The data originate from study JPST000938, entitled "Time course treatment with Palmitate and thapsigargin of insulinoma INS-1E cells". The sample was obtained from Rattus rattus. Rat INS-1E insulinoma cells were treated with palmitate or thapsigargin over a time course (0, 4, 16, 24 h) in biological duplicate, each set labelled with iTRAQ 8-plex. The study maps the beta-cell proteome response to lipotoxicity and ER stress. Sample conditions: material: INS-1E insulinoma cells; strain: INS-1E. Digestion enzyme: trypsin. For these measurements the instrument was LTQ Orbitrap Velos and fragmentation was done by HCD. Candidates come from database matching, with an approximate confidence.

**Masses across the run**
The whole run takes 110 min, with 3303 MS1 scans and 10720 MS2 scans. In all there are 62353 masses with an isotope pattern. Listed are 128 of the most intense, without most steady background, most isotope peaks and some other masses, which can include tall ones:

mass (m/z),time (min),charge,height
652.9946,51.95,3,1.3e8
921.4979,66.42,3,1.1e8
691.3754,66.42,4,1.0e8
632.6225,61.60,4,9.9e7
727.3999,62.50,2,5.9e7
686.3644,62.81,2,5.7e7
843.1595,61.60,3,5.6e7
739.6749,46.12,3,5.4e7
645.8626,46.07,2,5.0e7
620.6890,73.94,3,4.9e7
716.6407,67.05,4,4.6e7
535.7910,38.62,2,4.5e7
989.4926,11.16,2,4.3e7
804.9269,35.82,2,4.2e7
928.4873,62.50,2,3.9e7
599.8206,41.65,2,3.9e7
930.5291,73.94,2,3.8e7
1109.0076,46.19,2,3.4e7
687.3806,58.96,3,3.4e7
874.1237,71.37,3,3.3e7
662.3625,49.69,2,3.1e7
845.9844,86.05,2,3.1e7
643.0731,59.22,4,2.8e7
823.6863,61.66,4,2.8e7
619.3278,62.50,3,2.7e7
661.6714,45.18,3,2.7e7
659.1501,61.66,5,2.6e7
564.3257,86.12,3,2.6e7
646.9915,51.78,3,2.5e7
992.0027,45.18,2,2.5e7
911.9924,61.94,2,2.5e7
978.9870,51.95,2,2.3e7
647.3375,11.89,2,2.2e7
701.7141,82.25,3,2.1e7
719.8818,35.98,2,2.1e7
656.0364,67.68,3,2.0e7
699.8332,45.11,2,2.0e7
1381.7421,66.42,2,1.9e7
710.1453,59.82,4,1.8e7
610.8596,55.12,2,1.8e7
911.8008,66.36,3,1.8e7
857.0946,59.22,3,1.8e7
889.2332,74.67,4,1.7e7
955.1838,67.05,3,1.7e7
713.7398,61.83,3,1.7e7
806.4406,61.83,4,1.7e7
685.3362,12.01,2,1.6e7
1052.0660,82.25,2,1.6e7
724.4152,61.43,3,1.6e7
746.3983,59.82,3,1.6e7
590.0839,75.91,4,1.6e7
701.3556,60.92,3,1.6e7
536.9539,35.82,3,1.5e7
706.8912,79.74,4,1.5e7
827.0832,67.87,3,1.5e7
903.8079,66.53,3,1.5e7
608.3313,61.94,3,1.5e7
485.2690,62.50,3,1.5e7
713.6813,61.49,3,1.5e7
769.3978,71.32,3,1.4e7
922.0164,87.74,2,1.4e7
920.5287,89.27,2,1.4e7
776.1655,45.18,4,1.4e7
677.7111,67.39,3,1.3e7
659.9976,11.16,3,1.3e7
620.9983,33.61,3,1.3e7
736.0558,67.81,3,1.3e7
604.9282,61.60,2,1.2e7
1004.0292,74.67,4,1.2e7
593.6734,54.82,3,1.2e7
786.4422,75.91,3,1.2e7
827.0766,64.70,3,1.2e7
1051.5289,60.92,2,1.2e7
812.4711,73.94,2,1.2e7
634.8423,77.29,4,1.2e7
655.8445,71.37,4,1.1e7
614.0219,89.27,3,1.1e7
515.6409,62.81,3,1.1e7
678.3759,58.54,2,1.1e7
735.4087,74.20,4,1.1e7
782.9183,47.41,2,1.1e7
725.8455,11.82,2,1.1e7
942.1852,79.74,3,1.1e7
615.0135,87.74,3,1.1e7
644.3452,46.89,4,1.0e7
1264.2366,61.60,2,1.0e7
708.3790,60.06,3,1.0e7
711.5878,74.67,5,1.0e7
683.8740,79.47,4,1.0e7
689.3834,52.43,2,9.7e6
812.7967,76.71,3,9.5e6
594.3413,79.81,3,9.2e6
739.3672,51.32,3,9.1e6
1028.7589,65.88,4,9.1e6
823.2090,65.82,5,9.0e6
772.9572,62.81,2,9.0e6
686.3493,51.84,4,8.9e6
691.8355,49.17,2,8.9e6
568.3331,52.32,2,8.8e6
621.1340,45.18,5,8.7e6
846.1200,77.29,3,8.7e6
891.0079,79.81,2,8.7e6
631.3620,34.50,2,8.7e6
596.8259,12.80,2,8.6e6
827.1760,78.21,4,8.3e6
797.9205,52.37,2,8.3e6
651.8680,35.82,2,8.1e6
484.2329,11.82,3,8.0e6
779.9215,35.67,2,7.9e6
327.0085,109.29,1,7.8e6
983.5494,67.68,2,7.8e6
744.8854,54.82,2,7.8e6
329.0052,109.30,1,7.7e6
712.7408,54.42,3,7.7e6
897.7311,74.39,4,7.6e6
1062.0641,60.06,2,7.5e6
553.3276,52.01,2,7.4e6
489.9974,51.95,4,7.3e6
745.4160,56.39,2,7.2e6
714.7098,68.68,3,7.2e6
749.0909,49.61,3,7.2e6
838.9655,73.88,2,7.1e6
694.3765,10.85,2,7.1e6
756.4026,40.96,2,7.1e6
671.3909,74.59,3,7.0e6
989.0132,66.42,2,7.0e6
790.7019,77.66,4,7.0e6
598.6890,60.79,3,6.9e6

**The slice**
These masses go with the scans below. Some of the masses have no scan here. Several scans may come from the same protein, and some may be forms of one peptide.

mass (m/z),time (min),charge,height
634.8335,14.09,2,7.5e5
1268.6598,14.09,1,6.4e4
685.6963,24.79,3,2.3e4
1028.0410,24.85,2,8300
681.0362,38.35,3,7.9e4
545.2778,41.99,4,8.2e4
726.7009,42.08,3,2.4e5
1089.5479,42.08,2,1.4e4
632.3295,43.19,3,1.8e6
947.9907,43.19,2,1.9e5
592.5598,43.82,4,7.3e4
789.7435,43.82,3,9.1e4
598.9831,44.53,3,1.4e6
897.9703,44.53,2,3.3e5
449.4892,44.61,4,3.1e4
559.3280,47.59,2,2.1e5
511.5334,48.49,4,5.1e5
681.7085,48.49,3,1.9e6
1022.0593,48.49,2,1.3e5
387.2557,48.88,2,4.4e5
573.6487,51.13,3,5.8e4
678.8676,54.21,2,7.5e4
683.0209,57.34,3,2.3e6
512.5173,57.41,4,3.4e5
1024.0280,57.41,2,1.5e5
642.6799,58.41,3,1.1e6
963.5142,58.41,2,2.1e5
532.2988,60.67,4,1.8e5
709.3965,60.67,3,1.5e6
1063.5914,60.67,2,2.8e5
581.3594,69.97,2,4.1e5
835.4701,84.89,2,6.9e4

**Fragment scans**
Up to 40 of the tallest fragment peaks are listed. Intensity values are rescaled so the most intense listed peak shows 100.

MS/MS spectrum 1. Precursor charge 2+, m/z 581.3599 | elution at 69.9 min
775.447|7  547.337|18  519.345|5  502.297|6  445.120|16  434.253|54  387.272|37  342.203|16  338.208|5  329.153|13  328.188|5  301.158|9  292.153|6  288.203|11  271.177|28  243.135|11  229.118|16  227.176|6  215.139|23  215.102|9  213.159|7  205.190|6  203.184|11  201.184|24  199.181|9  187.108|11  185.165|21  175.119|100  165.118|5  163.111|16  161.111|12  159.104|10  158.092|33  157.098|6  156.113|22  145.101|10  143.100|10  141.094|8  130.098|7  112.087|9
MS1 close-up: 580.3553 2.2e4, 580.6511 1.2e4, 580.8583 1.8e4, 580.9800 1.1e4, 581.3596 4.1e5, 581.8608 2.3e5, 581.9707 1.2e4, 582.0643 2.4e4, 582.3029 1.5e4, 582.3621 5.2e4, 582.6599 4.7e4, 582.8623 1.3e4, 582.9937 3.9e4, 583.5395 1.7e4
Ions assigned:
* 112.087 = R-NH3 immonium
* 158.092 = y1-NH3
* 175.119 = y1
* 185.165 = internal VL-CO
* 187.108 = internal DV-CO
* 199.181 = internal LL-CO
* 213.159 = internal VL
* 215.102 = internal DV
* 227.176 = internal LL
* 229.118 = internal LD
* 243.135 = y4-NH3++
* 271.177 = y2-NH3
* 288.203 = y2
* 328.188 = internal LDV
* 342.203 = internal LLD
* 387.272 = y3
* 434.253 = b1
* 502.297 = y4
* 519.345 = a2
* 547.337 = b2
* 775.447 = b4
ID: [iTRAQ8plex]-ELLDVLR
Conf.: 0.99
Alternatives: n/a
Source protein: Mitogen-activated protein kinase kinase kinase 4 (Map3k4, A0A8I5ZUS1, Rattus norvegicus)

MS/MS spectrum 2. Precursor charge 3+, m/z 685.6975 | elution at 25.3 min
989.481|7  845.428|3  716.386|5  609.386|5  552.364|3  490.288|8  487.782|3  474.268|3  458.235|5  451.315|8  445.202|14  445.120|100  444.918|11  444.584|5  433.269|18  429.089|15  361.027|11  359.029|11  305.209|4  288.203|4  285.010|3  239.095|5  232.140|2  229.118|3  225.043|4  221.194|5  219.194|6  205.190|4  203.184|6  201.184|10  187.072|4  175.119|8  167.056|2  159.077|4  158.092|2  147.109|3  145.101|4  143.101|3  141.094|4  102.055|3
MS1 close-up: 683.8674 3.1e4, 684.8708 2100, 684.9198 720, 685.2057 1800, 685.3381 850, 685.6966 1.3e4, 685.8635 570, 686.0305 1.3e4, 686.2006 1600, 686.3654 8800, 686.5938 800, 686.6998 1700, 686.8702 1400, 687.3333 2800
Ions assigned:
* 102.055 = E immonium
* 305.209 = cleaved tag
* 433.269 = b1
* 451.315 = y1
* 490.288 = b2
* 552.364 = y2
* 609.386 = y3
* 716.386 = b4
* 845.428 = b5
* 989.481 = b7
ID: [iTRAQ8plex]-QGPEESGLGEGTGTK[iTRAQ8plex]
Conf.: 0.99
Alternatives: n/a
Source protein: Unconventional myosin-XVIIIa (Myo18a, D3ZFD0, Rattus norvegicus)

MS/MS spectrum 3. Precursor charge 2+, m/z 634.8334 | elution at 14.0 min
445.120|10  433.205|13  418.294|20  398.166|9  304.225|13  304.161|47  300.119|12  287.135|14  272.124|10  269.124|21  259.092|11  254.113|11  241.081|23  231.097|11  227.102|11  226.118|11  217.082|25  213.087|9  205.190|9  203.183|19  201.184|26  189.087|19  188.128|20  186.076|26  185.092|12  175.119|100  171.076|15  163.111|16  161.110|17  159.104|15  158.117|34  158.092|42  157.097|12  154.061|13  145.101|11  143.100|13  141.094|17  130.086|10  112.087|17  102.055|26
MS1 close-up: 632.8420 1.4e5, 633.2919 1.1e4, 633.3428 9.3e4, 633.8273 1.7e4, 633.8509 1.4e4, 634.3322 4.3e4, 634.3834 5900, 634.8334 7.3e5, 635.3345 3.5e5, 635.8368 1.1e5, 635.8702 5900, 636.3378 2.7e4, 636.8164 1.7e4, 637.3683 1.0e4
Ions assigned:
* 102.055 = E immonium
* 112.087 = R-NH3 immonium
* 158.092 = y1-NH3
* 175.119 = y1
* 287.135 = y2-NH3
* 304.161 = y2
* 418.294 = b1
* 433.205 = y3
ID: [iTRAQ8plex]-LTTSEEER
Conf.: 0.99
Alternatives: n/a
Source protein: TP53-binding protein 1 (Tp53bp1, F1M842, Rattus norvegicus)

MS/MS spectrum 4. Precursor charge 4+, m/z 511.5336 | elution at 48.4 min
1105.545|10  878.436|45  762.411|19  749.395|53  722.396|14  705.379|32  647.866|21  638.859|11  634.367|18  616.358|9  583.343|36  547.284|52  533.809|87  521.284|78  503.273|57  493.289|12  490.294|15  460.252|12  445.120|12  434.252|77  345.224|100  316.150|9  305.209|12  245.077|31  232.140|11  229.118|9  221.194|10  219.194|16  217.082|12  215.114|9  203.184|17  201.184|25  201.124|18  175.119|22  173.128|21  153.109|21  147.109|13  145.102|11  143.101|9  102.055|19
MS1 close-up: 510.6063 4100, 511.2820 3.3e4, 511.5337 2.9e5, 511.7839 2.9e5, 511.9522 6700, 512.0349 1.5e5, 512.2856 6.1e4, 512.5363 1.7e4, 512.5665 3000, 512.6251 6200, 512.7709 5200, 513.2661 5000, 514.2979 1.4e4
Ions assigned:
* 102.055 = E immonium
* 173.128 = internal SL-CO
* 175.119 = y1
* 201.124 = internal SL
* 215.114 = y2-NH3
* 217.082 = internal DE-CO
* 229.118 = internal LD
* 232.140 = y2
* 245.077 = internal DE
* 305.209 = cleaved tag
* 316.150 = internal SLD
* 345.224 = y3
* 434.252 = b1
* 460.252 = y4
* 490.294 = y6++
* 493.289 = a2
* 503.273 = b2-H2O
* 521.284 = b2
* 533.809 = y7++
* 547.284 = y5
* 583.343 = y8++
* 616.358 = b3-H2O
* 634.367 = b3
* 638.859 = y9-H2O++
* 647.866 = y9++
* 705.379 = y10++
* 722.396 = internal SK[iTRAQ8plex]SD
* 749.395 = b4
* 878.436 = b5
ID: [iTRAQ8plex]-ESLDEVSK[iTRAQ8plex]SDLGR
Conf.: 0.99
Alternatives: n/a
Source protein: Mitochondrial import inner membrane translocase subunit TIM44 (Timm44, O35094, Rattus norvegicus)

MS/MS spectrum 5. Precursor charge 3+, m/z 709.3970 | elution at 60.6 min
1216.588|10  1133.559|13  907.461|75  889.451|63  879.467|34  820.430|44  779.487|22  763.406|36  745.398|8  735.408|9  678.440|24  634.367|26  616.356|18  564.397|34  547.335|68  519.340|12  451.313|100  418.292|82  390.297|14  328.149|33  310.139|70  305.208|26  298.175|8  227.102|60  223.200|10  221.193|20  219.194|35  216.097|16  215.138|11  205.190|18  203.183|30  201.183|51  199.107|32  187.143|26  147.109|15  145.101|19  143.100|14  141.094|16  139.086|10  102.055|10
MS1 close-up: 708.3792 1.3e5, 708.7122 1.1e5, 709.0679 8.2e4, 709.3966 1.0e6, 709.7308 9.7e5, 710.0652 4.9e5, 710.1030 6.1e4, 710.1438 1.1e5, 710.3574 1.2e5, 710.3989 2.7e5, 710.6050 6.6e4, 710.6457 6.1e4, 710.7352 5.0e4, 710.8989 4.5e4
Ions assigned:
* 102.055 = E immonium
* 187.143 = internal TL-CO
* 199.107 = internal PE-CO
* 215.138 = internal TL
* 216.097 = internal TN
* 227.102 = internal PE
* 305.208 = cleaved tag
* 310.139 = internal PET-H2O
* 328.149 = internal PET
* 390.297 = a1
* 418.292 = b1
* 451.313 = y1
* 519.340 = a2
* 547.335 = b2
* 564.397 = y2
* 616.356 = b3-H2O
* 634.367 = b3
* 678.440 = y3
* 735.408 = a4
* 745.398 = b4-H2O
* 763.406 = b4
* 779.487 = y4
* 820.430 = b5
* 879.467 = a6
* 889.451 = b6-H2O
* 907.461 = b6
* 1133.559 = b8
* 1216.588 = b9-H2O
ID: [iTRAQ8plex]-LESEGSPETLTNLK[iTRAQ8plex]
Conf.: 0.99
Alternatives: n/a
Source protein: Very-long-chain (3R)-3-hydroxyacyl-CoA dehydratase (Hacd3, A6J5D7, Rattus norvegicus)

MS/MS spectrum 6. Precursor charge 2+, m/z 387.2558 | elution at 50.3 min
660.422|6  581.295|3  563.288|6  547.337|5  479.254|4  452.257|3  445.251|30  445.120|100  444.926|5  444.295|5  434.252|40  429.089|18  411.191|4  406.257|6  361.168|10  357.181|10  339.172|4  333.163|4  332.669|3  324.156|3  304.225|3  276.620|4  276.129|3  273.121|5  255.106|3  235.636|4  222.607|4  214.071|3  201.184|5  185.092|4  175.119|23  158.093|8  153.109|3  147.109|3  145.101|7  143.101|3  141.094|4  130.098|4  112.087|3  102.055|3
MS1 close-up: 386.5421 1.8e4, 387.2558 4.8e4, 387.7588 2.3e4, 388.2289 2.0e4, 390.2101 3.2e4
Ions assigned: -
ID: no confident match

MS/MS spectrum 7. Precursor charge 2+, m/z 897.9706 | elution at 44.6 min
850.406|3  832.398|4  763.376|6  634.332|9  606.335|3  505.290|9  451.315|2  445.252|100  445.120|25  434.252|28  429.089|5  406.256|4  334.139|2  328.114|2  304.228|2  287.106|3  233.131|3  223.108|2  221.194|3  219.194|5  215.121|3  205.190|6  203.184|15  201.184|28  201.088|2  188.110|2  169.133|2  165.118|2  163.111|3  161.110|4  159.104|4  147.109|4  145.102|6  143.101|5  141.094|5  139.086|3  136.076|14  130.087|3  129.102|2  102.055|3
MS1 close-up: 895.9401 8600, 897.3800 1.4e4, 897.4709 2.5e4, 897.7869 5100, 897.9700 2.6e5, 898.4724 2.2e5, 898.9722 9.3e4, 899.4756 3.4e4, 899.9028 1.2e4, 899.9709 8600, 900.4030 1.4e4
Ions assigned:
* 102.055 = E immonium
* 136.076 = Y immonium
* 406.256 = a1
* 434.252 = b1
* 451.315 = y1
* 505.290 = b2
* 606.335 = a3
* 634.332 = b3
* 763.376 = b4
* 832.398 = b5-H2O
* 850.406 = b5
ID: [iTRAQ8plex]-EAEESYM[Oxidation]LAK[iTRAQ8plex]
Conf.: 0.99
Alternatives: n/a
Source protein: Protein O-mannosyl-transferase TMTC3 (Tmtc3, A6IG92, Rattus norvegicus)

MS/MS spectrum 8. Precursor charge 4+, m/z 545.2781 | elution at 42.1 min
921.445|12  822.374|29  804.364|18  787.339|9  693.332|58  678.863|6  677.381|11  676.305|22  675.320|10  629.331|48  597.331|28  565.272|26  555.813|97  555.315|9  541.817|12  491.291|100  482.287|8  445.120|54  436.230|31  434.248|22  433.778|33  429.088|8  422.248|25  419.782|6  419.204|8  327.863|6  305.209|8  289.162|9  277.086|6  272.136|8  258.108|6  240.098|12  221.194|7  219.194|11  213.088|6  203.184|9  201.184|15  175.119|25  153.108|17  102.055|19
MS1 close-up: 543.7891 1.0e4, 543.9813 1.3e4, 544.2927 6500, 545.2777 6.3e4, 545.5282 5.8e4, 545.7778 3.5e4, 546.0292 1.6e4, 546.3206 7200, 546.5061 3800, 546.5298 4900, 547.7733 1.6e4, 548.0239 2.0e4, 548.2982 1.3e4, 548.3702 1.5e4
Ions assigned:
* 102.055 = E immonium
* 175.119 = y1
* 240.098 = internal EQ-H2O
* 258.108 = internal EQ
* 272.136 = y2-NH3
* 277.086 = internal EM[Oxidation]
* 289.162 = y2
* 305.209 = cleaved tag
* 419.204 = y3-NH3
* 433.778 = b2++
* 434.248 = b1
* 436.230 = y3
* 482.287 = b3-H2O++
* 491.291 = b3++
* 555.813 = b4++
* 565.272 = y4
* 629.331 = b5++
* 675.320 = y5-H2O
* 676.305 = y5-NH3
* 677.381 = internal K[iTRAQ8plex]DE
* 678.863 = b6++
* 693.332 = y5
* 804.364 = y6-H2O
* 822.374 = y6
* 921.445 = y7
ID: [iTRAQ8plex]-EK[iTRAQ8plex]DEM[Oxidation]VEQEFNR
Conf.: 0.99
Alternatives: n/a
Source protein: Lysine-specific histone demethylase (Kdm1a, A0ABK0LI04, Rattus norvegicus)

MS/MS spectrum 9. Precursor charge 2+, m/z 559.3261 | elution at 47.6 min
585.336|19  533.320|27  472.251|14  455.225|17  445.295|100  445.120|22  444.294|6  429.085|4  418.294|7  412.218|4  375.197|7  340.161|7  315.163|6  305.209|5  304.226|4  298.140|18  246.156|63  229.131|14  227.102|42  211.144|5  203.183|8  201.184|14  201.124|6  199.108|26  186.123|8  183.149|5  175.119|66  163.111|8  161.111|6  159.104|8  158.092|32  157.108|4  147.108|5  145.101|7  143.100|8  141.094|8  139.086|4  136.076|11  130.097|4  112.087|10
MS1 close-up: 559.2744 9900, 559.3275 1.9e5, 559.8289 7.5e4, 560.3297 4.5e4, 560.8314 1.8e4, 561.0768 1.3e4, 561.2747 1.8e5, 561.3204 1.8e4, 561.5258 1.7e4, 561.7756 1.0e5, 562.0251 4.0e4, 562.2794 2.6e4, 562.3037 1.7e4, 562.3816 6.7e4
Ions assigned:
* 112.087 = R-NH3 immonium
* 157.108 = y1-H2O
* 158.092 = y1-NH3
* 175.119 = y1
* 183.149 = internal LP-CO
* 199.108 = internal PE-CO
* 211.144 = internal LP
* 227.102 = internal PE
* 229.131 = y2-NH3
* 246.156 = y2
* 298.140 = internal PEA
* 305.209 = cleaved tag
* 375.197 = y3
* 418.294 = b1
* 455.225 = y4-NH3
* 472.251 = y4
* 533.320 = b2
* 585.336 = y5
ID: [iTRAQ8plex]-IDLPEAR
Conf.: 0.99
Alternatives: n/a
Source protein: Paired box protein Pax-6 (Pax6, P63016, Rattus norvegicus)

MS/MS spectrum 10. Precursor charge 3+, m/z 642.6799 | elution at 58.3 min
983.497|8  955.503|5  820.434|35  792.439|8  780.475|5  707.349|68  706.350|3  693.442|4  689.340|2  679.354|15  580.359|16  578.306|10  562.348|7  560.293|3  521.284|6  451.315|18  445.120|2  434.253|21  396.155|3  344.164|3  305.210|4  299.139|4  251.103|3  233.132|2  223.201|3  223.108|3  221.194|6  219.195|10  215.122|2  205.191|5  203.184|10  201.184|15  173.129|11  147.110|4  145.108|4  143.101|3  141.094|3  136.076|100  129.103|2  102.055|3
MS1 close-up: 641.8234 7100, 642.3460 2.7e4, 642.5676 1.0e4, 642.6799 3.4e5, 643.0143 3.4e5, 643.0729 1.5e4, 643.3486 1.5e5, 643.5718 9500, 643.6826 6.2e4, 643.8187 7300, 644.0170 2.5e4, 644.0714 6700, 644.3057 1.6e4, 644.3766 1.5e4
Ions assigned:
* 102.055 = E immonium
* 136.076 = Y immonium
* 223.108 = internal YS-CO
* 251.103 = internal YS
* 305.210 = cleaved tag
* 434.253 = b1
* 451.315 = y1
* 521.284 = b2
* 560.293 = b3-H2O
* 562.348 = y2-H2O
* 578.306 = b3
* 580.359 = y2
* 679.354 = a4
* 689.340 = b4-H2O
* 693.442 = y3
* 707.349 = b4
* 780.475 = y4
* 792.439 = a5
* 820.434 = b5
* 955.503 = a6
* 983.497 = b6
ID: [iTRAQ8plex]-ESGELYYSIEK[iTRAQ8plex]
Conf.: 0.99
Alternatives: n/a
Source protein: TP53-binding protein 1 (Tp53bp1, F1M842, Rattus norvegicus)

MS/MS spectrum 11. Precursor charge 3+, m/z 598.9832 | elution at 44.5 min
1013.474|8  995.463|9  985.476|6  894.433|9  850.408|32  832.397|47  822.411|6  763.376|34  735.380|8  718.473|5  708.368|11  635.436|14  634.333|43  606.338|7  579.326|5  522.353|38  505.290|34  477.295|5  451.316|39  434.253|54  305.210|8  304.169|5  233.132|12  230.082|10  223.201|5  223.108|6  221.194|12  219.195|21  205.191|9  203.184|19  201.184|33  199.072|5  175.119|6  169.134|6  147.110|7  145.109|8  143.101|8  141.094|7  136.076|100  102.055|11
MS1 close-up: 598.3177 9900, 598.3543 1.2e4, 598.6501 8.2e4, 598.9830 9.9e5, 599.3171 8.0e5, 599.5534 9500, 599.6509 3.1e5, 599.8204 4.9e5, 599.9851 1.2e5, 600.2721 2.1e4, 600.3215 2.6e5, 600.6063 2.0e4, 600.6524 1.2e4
The same neutral mass as scan 7, in a different charge state and at about the same time. Shared peaks include scan 7's b1, b2, b3, b4, b5 and y1.
Ions assigned:
* 102.055 = E immonium
* 136.076 = Y immonium
* 305.210 = cleaved tag
* 434.253 = b1
* 451.316 = y1
* 477.295 = a2
* 505.290 = b2
* 522.353 = y2
* 606.338 = a3
* 634.333 = b3
* 635.436 = y3
* 718.473 = y4-CH4SO
* 735.380 = a4
* 763.376 = b4
* 822.411 = a5
* 832.397 = b5-H2O
* 850.408 = b5
* 985.476 = a6
* 995.463 = b6-H2O
* 1013.474 = b6
ID: [iTRAQ8plex]-EAEESYM[Oxidation]LAK[iTRAQ8plex]
Conf.: 0.99
Alternatives: n/a
Source protein: Protein O-mannosyl-transferase TMTC3 (Tmtc3, A6IG92, Rattus norvegicus)

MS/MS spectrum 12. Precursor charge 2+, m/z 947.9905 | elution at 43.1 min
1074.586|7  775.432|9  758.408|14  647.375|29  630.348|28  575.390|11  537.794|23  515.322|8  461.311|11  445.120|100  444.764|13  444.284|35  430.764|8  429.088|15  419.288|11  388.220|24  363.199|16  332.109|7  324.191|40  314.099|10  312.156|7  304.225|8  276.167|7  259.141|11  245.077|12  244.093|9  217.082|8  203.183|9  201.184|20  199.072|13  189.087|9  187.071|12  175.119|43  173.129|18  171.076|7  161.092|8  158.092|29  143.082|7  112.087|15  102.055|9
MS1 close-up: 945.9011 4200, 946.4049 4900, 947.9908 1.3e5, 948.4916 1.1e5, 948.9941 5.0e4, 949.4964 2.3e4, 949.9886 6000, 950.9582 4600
Ions assigned:
* 102.055 = E immonium
* 112.087 = R-NH3 immonium
* 158.092 = y1-NH3
* 175.119 = y1
* 259.141 = y2-NH3
* 276.167 = y2
* 314.099 = internal DES-H2O
* 332.109 = internal DES
* 363.199 = y3
* 461.311 = b1
* 515.322 = b2-NH3
* 537.794 = b7++
* 630.348 = b3-NH3
* 647.375 = b3
* 758.408 = b4-NH3
* 775.432 = b4
* 1074.586 = b7
ID: [iTRAQ8plex]-RADQLADESLESTR
Conf.: 0.99
Alternatives: n/a
Source protein: Synaptosomal-associated protein 25 (Snap25, P60881, Rattus norvegicus)

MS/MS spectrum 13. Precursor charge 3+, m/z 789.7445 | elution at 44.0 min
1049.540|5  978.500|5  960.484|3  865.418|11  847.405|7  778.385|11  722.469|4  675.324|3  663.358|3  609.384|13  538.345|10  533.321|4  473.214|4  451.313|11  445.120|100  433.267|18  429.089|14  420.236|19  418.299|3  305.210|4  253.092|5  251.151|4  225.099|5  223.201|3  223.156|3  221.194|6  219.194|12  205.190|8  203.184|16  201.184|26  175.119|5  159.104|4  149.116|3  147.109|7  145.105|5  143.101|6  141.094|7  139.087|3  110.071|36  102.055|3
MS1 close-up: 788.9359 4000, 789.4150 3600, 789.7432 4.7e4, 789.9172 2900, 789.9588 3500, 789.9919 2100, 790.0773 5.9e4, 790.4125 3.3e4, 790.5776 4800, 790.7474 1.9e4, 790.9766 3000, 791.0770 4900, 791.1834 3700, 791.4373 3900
Ions assigned:
* 102.055 = E immonium
* 110.071 = H immonium
* 305.210 = cleaved tag
* 433.267 = b1
* 451.313 = y1
* 538.345 = y2
* 609.384 = y3
* 663.358 = b3
* 722.469 = y4
* 778.385 = b4
* 847.405 = b5-H2O
* 865.418 = b5
* 960.484 = b6-H2O
* 978.500 = b6
* 1049.540 = b7
ID: [iTRAQ8plex]-QTEDSLASEQDHLASK[iTRAQ8plex]
Conf.: 0.99
Alternatives: n/a
Source protein: Kinectin 1 (Ktn1, A0A8I6A4W2, Rattus norvegicus)

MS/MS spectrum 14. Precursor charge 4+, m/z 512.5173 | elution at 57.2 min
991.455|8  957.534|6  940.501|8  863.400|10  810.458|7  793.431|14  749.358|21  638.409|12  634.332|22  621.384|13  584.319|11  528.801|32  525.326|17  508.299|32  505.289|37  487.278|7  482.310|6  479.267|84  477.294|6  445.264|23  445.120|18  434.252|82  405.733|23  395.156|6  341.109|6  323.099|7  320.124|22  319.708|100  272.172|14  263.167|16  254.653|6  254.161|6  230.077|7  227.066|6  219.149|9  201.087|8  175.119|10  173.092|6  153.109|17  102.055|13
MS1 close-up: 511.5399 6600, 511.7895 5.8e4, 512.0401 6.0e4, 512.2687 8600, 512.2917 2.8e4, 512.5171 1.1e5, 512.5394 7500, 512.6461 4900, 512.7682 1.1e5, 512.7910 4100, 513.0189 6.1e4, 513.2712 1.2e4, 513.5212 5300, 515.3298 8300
Ions assigned:
* 102.055 = E immonium
* 173.092 = internal AE-CO
* 175.119 = y1
* 201.087 = internal AE
* 230.077 = internal DN
* 254.161 = y2-H2O
* 254.653 = y4-NH3++
* 263.167 = y4++
* 272.172 = y2
* 319.708 = y5++
* 320.124 = internal FGD
* 405.733 = y7++
* 434.252 = b1
* 477.294 = a2
* 479.267 = y8++
* 487.278 = b2-H2O
* 505.289 = b2
* 508.299 = y4-NH3
* 525.326 = y4
* 528.801 = y9++
* 584.319 = y10-NH3++
* 621.384 = y5-NH3
* 634.332 = b3
* 638.409 = y5
* 749.358 = b4
* 793.431 = y7-NH3
* 810.458 = y7
* 863.400 = b5
* 940.501 = y8-NH3
* 957.534 = y8
* 991.455 = b6
ID: [iTRAQ8plex]-EAEDNQVFGDLPRPR
Conf.: 0.99
Alternatives: n/a
Source protein: AKT1 substrate 1 (Proline-rich) (Predicted), isoform CRA_e (Akt1s1_predicted, A6JAT0, Rattus norvegicus)

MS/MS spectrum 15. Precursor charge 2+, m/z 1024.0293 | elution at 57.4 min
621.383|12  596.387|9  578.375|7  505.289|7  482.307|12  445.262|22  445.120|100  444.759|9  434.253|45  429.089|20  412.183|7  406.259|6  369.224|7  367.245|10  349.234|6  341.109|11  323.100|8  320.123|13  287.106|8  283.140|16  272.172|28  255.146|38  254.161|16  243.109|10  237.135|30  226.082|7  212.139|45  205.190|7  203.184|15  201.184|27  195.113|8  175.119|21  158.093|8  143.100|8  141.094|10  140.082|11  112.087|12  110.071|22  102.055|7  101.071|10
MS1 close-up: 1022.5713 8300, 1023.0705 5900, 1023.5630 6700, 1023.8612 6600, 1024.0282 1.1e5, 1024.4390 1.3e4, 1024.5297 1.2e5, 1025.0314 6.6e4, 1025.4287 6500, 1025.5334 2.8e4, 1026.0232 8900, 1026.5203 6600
The same neutral mass as scan 14, in a different charge state and at about the same time. Shared peaks include that scan's b1, b2, y1 and y2.
Ions assigned:
* 101.071 = Q immonium
* 102.055 = E immonium
* 112.087 = R-NH3 immonium
* 158.093 = y1-NH3
* 175.119 = y1
* 254.161 = y2-H2O
* 255.146 = y2-NH3
* 272.172 = y2
* 320.123 = internal FGD
* 367.245 = internal LPR
* 406.259 = a1
* 434.253 = b1
* 505.289 = b2
* 621.383 = y5-NH3
ID: [iTRAQ8plex]-EAEDNQVFGDLPRPR
Conf.: 0.90
Alternatives: n/a
Source protein: AKT1 substrate 1 (Proline-rich) (Predicted), isoform CRA_e (Akt1s1_predicted, A6JAT0, Rattus norvegicus)

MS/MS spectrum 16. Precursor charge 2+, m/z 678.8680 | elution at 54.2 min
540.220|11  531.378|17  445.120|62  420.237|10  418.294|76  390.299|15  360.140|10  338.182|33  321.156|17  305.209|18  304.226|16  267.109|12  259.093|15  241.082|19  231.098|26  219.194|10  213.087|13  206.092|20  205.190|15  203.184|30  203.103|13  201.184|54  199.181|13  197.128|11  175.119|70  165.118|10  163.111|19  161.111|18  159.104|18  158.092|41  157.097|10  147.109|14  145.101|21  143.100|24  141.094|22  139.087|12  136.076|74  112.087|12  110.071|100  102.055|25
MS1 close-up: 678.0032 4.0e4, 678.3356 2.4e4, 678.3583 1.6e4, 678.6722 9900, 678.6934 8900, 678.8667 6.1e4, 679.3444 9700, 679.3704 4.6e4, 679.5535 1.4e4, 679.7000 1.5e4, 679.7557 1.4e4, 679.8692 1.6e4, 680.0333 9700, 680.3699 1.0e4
Ions assigned:
* 102.055 = E immonium
* 112.087 = R-NH3 immonium
* 136.076 = Y immonium
* 158.092 = y1-NH3
* 175.119 = y1
* 305.209 = cleaved tag
* 321.156 = y2-NH3
* 338.182 = y2
* 360.140 = internal TEE
* 390.299 = a1
* 418.294 = b1
* 531.378 = b2
ID: [iTRAQ8plex]-LLTEEEYR
Conf.: 0.99
Alternatives: n/a
Source protein: Nuclear envelope integral membrane protein 1 (Nemp1, M0R7R7, Rattus norvegicus)

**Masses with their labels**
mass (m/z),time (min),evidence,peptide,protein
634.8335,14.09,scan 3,[iTRAQ8plex]-LTTSEEER,Tp53bp1
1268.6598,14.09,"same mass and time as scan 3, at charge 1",[iTRAQ8plex]-LTTSEEER,Tp53bp1
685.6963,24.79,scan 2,[iTRAQ8plex]-QGPEESGLGEGTGTK[iTRAQ8plex],Myo18a
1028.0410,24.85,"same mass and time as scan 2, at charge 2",[iTRAQ8plex]-QGPEESGLGEGTGTK[iTRAQ8plex],Myo18a
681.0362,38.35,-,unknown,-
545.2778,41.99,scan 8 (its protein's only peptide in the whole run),[iTRAQ8plex]-EK[iTRAQ8plex]DEM[Oxidation]VEQEFNR,Kdm1a (rests on one peptide)
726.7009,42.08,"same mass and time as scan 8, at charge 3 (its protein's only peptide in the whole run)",[iTRAQ8plex]-EK[iTRAQ8plex]DEM[Oxidation]VEQEFNR,Kdm1a (rests on one peptide)
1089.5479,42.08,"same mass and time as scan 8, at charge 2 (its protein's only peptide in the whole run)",[iTRAQ8plex]-EK[iTRAQ8plex]DEM[Oxidation]VEQEFNR,Kdm1a (rests on one peptide)
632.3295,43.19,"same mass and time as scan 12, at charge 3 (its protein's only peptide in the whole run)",[iTRAQ8plex]-RADQLADESLESTR,Snap25 (rests on one peptide)
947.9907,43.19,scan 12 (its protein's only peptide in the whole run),[iTRAQ8plex]-RADQLADESLESTR,Snap25 (rests on one peptide)
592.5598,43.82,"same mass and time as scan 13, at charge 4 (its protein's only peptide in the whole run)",[iTRAQ8plex]-QTEDSLASEQDHLASK[iTRAQ8plex],Ktn1 (rests on one peptide)
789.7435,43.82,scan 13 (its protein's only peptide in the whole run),[iTRAQ8plex]-QTEDSLASEQDHLASK[iTRAQ8plex],Ktn1 (rests on one peptide)
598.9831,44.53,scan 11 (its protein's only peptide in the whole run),[iTRAQ8plex]-EAEESYM[Oxidation]LAK[iTRAQ8plex],Tmtc3 (rests on one peptide)
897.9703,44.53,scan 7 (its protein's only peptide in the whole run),[iTRAQ8plex]-EAEESYM[Oxidation]LAK[iTRAQ8plex],Tmtc3 (rests on one peptide)
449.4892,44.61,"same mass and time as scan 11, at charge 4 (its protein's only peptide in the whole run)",[iTRAQ8plex]-EAEESYM[Oxidation]LAK[iTRAQ8plex],Tmtc3 (rests on one peptide)
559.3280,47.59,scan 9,[iTRAQ8plex]-IDLPEAR,Pax6
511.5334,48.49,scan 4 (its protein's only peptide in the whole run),[iTRAQ8plex]-ESLDEVSK[iTRAQ8plex]SDLGR,Timm44 (rests on one peptide)
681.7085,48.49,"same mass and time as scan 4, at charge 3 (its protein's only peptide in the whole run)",[iTRAQ8plex]-ESLDEVSK[iTRAQ8plex]SDLGR,Timm44 (rests on one peptide)
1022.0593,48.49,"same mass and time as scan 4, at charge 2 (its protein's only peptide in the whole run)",[iTRAQ8plex]-ESLDEVSK[iTRAQ8plex]SDLGR,Timm44 (rests on one peptide)
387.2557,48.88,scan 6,unknown,-
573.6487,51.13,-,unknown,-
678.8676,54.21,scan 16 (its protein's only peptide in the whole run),[iTRAQ8plex]-LLTEEEYR,Nemp1 (rests on one peptide)
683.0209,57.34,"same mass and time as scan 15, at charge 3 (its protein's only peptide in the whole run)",[iTRAQ8plex]-EAEDNQVFGDLPRPR,"AKT1 substrate 1 (Proline-rich) (Predicted), isoform CRA_e (A6JAT0) (rests on one peptide)"
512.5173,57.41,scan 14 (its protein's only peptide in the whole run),[iTRAQ8plex]-EAEDNQVFGDLPRPR,"AKT1 substrate 1 (Proline-rich) (Predicted), isoform CRA_e (A6JAT0) (rests on one peptide)"
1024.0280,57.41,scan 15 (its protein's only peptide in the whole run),[iTRAQ8plex]-EAEDNQVFGDLPRPR,"AKT1 substrate 1 (Proline-rich) (Predicted), isoform CRA_e (A6JAT0) (rests on one peptide)"
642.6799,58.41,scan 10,[iTRAQ8plex]-ESGELYYSIEK[iTRAQ8plex],Tp53bp1
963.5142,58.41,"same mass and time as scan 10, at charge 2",[iTRAQ8plex]-ESGELYYSIEK[iTRAQ8plex],Tp53bp1
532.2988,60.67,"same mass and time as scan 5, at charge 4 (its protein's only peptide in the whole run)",[iTRAQ8plex]-LESEGSPETLTNLK[iTRAQ8plex],Hacd3 (rests on one peptide)
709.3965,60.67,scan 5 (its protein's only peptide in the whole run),[iTRAQ8plex]-LESEGSPETLTNLK[iTRAQ8plex],Hacd3 (rests on one peptide)
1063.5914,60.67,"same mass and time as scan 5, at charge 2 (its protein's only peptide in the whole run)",[iTRAQ8plex]-LESEGSPETLTNLK[iTRAQ8plex],Hacd3 (rests on one peptide)
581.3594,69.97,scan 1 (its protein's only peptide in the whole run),[iTRAQ8plex]-ELLDVLR,Map3k4 (rests on one peptide)
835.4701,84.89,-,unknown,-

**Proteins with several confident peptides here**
- Scans 3 and 10: 2 peptides of TP53-binding protein 1 (Tp53bp1, F1M842, Rattus norvegicus). These scans cover residues 1564-1574 and 1670-1677 of its 1972 residues.